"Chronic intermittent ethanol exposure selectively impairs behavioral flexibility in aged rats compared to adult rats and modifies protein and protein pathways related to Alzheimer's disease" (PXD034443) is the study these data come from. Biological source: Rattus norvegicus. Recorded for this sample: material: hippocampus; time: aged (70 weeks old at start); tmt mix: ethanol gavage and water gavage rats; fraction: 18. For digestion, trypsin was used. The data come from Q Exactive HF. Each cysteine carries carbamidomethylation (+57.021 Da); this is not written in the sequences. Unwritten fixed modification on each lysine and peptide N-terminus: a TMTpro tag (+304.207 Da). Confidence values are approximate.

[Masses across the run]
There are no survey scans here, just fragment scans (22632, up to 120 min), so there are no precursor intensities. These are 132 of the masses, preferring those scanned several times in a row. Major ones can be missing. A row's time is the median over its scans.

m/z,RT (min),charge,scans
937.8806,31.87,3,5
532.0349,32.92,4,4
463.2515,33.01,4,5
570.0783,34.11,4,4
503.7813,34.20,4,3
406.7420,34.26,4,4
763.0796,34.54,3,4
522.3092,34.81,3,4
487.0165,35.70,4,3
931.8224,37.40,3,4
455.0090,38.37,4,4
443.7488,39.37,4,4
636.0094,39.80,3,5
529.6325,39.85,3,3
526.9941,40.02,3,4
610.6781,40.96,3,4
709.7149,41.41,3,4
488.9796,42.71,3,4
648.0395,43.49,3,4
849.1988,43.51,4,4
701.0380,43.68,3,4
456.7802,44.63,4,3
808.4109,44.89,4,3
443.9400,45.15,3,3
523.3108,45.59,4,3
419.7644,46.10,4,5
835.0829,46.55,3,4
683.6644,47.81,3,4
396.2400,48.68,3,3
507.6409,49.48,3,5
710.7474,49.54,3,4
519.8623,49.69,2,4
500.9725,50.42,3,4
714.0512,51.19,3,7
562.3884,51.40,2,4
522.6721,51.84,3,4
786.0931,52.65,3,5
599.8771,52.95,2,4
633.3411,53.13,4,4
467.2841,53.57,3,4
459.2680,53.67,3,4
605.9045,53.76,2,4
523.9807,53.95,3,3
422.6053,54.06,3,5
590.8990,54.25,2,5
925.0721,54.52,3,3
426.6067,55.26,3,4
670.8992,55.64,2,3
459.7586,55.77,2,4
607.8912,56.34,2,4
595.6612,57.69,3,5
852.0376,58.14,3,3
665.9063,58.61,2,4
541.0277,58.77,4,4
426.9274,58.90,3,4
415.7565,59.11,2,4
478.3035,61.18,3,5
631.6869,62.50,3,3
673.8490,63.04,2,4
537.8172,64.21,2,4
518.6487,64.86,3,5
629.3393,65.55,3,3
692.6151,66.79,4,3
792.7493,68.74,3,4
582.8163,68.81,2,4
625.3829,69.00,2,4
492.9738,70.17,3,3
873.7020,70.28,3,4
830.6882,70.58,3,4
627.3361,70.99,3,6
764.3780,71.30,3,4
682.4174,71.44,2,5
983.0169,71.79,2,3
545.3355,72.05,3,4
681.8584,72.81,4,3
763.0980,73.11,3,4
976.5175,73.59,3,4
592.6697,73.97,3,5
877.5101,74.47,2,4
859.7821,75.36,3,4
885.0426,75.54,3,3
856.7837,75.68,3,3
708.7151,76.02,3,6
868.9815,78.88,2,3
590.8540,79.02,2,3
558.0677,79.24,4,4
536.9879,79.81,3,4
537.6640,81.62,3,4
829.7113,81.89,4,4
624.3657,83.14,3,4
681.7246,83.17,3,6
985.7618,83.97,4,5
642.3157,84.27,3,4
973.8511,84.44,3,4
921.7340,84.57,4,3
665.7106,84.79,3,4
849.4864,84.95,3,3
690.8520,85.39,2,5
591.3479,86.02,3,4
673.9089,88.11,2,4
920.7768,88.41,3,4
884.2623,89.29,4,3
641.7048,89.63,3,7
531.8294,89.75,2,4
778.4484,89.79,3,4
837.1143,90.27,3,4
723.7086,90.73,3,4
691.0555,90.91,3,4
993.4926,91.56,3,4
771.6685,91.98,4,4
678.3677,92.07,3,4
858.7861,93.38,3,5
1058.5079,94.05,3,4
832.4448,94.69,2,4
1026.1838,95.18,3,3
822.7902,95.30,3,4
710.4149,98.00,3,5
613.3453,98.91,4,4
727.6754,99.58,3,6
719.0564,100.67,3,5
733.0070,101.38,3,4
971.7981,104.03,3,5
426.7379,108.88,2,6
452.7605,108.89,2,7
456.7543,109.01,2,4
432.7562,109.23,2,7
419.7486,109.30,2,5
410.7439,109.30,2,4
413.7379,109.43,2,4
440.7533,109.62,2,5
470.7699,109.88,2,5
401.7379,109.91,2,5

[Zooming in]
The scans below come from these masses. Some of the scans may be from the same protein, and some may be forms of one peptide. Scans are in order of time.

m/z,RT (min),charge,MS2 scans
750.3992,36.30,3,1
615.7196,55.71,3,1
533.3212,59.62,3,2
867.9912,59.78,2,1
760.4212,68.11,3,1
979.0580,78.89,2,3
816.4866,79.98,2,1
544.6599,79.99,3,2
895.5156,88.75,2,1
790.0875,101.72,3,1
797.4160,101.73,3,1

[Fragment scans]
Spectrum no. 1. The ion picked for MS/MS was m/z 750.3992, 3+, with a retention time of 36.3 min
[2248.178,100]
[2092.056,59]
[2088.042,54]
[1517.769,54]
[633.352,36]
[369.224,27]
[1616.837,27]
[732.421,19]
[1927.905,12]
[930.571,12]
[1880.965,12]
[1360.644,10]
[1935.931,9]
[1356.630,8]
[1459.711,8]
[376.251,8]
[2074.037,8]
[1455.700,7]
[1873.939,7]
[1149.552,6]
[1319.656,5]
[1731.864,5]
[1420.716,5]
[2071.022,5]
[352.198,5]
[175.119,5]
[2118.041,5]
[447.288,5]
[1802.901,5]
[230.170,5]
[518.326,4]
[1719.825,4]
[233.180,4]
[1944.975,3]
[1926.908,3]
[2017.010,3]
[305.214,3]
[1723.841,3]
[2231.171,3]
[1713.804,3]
Top candidate: AAADVPTGGCDKEPPR
Confidence: 0.99
From: non-specific serine/threonine protein kinase (rCG_54042, A6JB87)
Annotation: 175.119 = y1; 305.214 = whole tag; 352.198 = y3-NH3; 369.224 = y3; 376.251 = b1; 447.288 = b2; 518.326 = b3; 633.352 = b4; 732.421 = b5; 930.571 = y5; 1420.716 = y10; 1517.769 = y11; 1616.837 = y12; 1731.864 = y13; 1802.901 = y14; 1873.939 = y15; 1880.965 = b13

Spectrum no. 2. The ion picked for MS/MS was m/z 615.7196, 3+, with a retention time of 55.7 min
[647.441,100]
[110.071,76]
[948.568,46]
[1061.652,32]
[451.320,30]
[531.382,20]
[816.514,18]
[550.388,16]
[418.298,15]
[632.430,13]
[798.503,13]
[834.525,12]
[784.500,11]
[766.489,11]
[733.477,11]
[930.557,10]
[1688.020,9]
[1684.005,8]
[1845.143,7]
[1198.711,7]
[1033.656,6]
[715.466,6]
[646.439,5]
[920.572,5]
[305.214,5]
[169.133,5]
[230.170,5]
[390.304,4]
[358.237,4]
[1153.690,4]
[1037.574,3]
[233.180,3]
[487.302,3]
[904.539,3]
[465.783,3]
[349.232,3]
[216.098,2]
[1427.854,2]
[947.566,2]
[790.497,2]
Top candidate: IITTTNLHPVK
Confidence: 0.99
From: Ankyrin repeat and MYND domain containing 2 (Ankmy2, A0ABK0LW01)
Annotation: 110.071 = imm(H); 216.098 = internal TN; 305.214 = whole tag; 390.304 = a1; 418.298 = b1; 451.320 = y1; 531.382 = b2; 550.388 = y2; 632.430 = b3; 647.441 = y3; 715.466 = b4-H2O; 733.477 = b4; 766.489 = y4-H2O; 784.500 = y4; 816.514 = b5-H2O; 834.525 = b5; 920.572 = a6; 930.557 = b6-H2O; 948.568 = b6; 1033.656 = a7; 1061.652 = b7; 1198.711 = b8; 1427.854 = y10; 1845.143 = prec

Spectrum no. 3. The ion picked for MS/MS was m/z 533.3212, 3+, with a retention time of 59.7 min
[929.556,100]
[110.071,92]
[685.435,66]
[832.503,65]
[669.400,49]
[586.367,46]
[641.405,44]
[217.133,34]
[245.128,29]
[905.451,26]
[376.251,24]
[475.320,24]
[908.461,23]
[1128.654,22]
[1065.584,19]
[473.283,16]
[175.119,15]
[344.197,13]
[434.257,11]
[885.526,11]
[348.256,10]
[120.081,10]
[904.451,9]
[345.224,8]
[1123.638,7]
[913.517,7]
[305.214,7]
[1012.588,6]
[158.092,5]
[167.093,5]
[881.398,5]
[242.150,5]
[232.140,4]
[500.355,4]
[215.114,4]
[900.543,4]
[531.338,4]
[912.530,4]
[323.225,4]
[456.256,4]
Top candidate: AVGHPFVIQLGR
Confidence: 0.99
From: Exportin-1 (Xpo1, Q80U96)
Annotation: 110.071 = imm(H); 120.081 = imm(F); 158.092 = y1-NH3; 175.119 = y1; 215.114 = y2-NH3; 217.133 = internal PF-CO; 232.140 = y2; 242.150 = internal IQ; 245.128 = internal PF; 305.214 = whole tag; 344.197 = internal PFV; 345.224 = y3; 348.256 = a1; 376.251 = b1; 456.256 = y4-NH3; 473.283 = y4; 475.320 = b2; 586.367 = y5; 641.405 = a4; 669.400 = b4; 685.435 = y6; 832.503 = y7; 885.526 = a6; 912.530 = y8-NH3; 913.517 = b6; 929.556 = y8; 1012.588 = b7; 1123.638 = y10

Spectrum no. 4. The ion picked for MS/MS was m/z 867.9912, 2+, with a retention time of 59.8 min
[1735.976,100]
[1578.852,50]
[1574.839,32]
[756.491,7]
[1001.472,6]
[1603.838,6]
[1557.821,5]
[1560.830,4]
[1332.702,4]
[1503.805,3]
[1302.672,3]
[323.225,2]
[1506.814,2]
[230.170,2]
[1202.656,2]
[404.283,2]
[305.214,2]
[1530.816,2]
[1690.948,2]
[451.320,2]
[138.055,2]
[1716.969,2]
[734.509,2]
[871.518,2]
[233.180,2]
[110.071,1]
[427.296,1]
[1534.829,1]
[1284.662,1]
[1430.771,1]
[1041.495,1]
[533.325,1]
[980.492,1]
Top candidate: no confident match

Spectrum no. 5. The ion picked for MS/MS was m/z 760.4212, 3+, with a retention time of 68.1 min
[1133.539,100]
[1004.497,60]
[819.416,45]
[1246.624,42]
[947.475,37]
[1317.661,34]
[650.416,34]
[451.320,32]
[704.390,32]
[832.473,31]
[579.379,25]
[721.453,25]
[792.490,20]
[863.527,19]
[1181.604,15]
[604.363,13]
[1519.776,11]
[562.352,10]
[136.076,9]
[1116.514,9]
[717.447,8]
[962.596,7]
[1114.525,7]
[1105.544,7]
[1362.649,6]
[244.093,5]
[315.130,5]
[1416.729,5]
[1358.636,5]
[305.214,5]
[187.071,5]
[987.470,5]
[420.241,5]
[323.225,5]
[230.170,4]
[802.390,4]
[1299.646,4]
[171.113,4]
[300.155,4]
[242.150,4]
Top candidate: DGNLDQGELAVAAAAQK
Confidence: 0.99
From: Valine--tRNA ligase, mitochondrial (Vars2, Q6MG21)
Annotation: 171.113 = internal AV; 187.071 = internal GE; 242.150 = internal AVA; 244.093 = internal DQ; 300.155 = internal GEL; 305.214 = whole tag; 315.130 = internal QGE; 420.241 = b1; 451.320 = y1; 562.352 = y2-NH3; 579.379 = y2; 650.416 = y3; 704.390 = b4; 721.453 = y4; 792.490 = y5; 802.390 = b5-NH3; 819.416 = b5; 863.527 = y6; 947.475 = b6; 962.596 = y7; 987.470 = b7-NH3; 1004.497 = b7; 1105.544 = a8; 1116.514 = b8-NH3; 1133.539 = b8; 1246.624 = b9; 1299.646 = b10-H2O; 1317.661 = b10; 1416.729 = b11

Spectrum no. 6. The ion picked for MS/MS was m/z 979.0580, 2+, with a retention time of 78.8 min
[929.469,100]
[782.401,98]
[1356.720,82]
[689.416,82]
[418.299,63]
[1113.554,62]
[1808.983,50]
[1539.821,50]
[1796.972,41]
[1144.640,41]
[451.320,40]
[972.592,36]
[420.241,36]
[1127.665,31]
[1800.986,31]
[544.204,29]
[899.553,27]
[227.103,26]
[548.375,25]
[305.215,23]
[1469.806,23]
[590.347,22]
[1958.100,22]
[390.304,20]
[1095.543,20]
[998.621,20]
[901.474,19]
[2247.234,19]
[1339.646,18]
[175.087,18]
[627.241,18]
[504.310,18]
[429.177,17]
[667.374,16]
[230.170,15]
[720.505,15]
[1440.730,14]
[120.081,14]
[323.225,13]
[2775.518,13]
Top candidate: LPTASTCMNLLK
Confidence: 0.60
Other candidates: none of these (confidence 0.40)
From: Ubiquitin-protein ligase E3C (Ube3c, D3ZHB7), if the peptide is right
Annotation: 305.215 = whole tag; 390.304 = a1; 418.299 = b1; 451.320 = y1; 1539.821 = y11

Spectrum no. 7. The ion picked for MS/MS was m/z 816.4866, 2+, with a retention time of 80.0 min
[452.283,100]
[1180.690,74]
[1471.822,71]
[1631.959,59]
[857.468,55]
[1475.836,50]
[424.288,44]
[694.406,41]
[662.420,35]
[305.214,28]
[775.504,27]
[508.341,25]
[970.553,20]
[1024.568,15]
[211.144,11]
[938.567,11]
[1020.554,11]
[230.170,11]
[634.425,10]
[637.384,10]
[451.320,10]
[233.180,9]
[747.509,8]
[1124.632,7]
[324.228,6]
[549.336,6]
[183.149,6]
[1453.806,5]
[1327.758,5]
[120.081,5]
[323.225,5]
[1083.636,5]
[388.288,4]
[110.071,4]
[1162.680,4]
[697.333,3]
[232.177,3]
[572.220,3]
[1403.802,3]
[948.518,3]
Top candidate: FPLIYGEGK
Confidence: 0.99
From: Protein phosphatase 1H (Ppm1h, Q5M821)
Annotation: 120.081 = imm(F); 183.149 = internal PL-CO; 211.144 = internal PL; 305.214 = whole tag; 324.228 = internal PLI; 424.288 = a1; 451.320 = y1; 452.283 = b1; 508.341 = y2; 549.336 = b2; 634.425 = a3; 637.384 = y3; 662.420 = b3; 694.406 = y4; 747.509 = a4; 775.504 = b4; 857.468 = y5; 938.567 = b5; 970.553 = y6; 1083.636 = y7; 1124.632 = b7; 1162.680 = y8-H2O; 1180.690 = y8; 1631.959 = prec

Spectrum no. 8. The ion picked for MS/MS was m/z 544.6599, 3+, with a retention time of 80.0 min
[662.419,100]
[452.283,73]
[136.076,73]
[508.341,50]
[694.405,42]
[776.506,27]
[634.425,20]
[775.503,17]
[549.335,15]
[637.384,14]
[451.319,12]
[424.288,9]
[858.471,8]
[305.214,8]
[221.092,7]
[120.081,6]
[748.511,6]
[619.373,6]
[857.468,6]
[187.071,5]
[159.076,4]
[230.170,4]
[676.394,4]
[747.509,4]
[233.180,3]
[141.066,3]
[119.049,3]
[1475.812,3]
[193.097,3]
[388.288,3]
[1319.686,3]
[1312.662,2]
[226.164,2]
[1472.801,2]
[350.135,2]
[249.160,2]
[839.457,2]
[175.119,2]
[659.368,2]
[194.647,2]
The same neutral mass as scan 7, at another charge and at about the same time. Shared peaks include that scan's b2, b3, b4, y1, y2, y3, y4 and y5.
Top candidate: FPLIYGEGK
Confidence: 0.99
From: Protein phosphatase 1H (Ppm1h, Q5M821)
Annotation: 120.081 = imm(F); 136.076 = imm(Y); 159.076 = internal GE-CO; 187.071 = internal GE; 193.097 = internal YG-CO; 221.092 = internal YG; 226.164 = y1^2; 305.214 = whole tag; 350.135 = internal YGE; 424.288 = a1; 451.319 = y1; 452.283 = b1; 508.341 = y2; 549.335 = b2; 619.373 = y3-H2O; 634.425 = a3; 637.384 = y3; 662.419 = b3; 676.394 = y4-H2O; 694.405 = y4; 747.509 = a4; 775.503 = b4; 839.457 = y5-H2O; 857.468 = y5

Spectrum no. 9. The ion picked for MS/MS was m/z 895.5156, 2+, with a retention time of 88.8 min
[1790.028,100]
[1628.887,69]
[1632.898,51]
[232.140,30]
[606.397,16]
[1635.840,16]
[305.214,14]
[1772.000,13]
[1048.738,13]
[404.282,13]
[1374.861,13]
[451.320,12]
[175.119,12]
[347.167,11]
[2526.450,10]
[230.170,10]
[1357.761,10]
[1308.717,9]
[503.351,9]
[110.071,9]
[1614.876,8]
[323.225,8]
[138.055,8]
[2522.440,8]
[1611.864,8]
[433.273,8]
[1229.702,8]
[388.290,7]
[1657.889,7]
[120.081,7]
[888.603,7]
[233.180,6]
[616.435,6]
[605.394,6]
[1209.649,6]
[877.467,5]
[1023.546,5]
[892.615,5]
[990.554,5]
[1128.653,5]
Top candidate: QQTNTLLNLVWR
Confidence: 0.90
From: Ubiquitin-protein ligase E3C (Ube3c, D3ZHB7)
Annotation: 175.119 = y1; 305.214 = whole tag; 433.273 = b1; 877.467 = b5; 990.554 = b6; 1128.653 = y9; 1229.702 = y10; 1357.761 = y11; 1790.028 = prec

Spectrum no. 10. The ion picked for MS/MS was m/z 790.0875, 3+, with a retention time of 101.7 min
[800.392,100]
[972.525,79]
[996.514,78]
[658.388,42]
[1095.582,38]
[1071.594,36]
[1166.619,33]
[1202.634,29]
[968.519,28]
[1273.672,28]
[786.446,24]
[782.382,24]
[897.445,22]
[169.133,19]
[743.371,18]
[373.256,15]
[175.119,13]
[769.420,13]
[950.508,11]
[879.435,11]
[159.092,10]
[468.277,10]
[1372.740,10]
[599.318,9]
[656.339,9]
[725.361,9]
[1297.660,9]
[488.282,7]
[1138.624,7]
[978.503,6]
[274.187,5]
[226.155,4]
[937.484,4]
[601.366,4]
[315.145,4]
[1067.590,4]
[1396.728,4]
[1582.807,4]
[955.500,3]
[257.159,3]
Top candidate: YMGSGPVVAMVWQGLDVVR
Confidence: 0.99
From: Nucleoside diphosphate kinase (Nme3, A6HCY6)
Annotation: 159.092 = imm(W); 175.119 = y1; 257.159 = y2-NH3; 274.187 = y2; 315.145 = internal WQ; 373.256 = y3; 468.277 = b1; 488.282 = y4; 599.318 = b2; 601.366 = y5; 656.339 = b3; 658.388 = y6; 725.361 = b4-H2O; 743.371 = b4; 769.420 = y7-NH3; 782.382 = b5-H2O; 786.446 = y7; 800.392 = b5; 879.435 = b6-H2O; 897.445 = b6; 955.500 = y8-NH3; 968.519 = a7; 972.525 = y8; 978.503 = b7-H2O; 996.514 = b7; 1067.590 = a8; 1071.594 = y9; 1095.582 = b8; 1138.624 = a9; 1166.619 = b9; 1202.634 = y10; 1273.672 = y11; 1297.660 = b10; 1372.740 = y12; 1396.728 = b11; 1582.807 = b12

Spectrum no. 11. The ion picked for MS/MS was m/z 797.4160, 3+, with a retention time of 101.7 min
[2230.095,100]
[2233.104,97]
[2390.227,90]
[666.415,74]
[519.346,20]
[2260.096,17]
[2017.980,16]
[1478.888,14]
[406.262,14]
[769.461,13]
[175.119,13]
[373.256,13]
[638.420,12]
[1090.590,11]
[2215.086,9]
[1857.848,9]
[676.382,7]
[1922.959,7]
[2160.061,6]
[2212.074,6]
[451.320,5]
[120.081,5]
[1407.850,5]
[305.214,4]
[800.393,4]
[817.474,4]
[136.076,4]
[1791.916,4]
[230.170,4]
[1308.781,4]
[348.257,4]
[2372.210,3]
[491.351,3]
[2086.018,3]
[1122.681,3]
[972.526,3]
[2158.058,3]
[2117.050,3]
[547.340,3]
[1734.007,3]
Top candidate: YMGSGPVVAMVWQGLDVVR with a sodium ion in place of a proton (+21.982 Da); the site is not settled
Confidence: 0.35
Other candidates: none of these (confidence 0.65)
From: Nucleoside diphosphate kinase (Nme3, A6HCY6), if the peptide is right
Annotation: 136.076 = imm(Y); 175.119 = y1; 305.214 = whole tag; 373.256 = y3; 800.393 = b5; 1791.916 = y17; 1922.959 = y18; 2017.980 = b16; 2117.050 = b17; 2390.227 = prec

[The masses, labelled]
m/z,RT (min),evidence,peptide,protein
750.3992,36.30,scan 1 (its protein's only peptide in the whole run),AAADVPTGGCDKEPPR,non-specific serine/threonine protein kinase (A6JB87) (rests on one peptide)
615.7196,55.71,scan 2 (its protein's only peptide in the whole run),IITTTNLHPVK,Ankmy2 (rests on one peptide)
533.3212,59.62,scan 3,AVGHPFVIQLGR,Xpo1
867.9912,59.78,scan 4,unknown,-
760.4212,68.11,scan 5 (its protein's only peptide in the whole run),DGNLDQGELAVAAAAQK,Vars2 (rests on one peptide)
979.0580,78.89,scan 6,LPTASTCMNLLK (uncertain),"Ube3c, if the peptide is right"
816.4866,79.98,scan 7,FPLIYGEGK,Ppm1h
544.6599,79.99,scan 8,FPLIYGEGK,Ppm1h
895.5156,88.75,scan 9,QQTNTLLNLVWR,Ube3c
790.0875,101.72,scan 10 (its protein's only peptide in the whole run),YMGSGPVVAMVWQGLDVVR,Nme3 (rests on one peptide)
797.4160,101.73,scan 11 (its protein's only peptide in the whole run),"YMGSGPVVAMVWQGLDVVR plus a sodium ion in place of a proton (+21.982 Da), site not determined (only a guess)","Nme3, if the peptide is right (rests on one peptide)"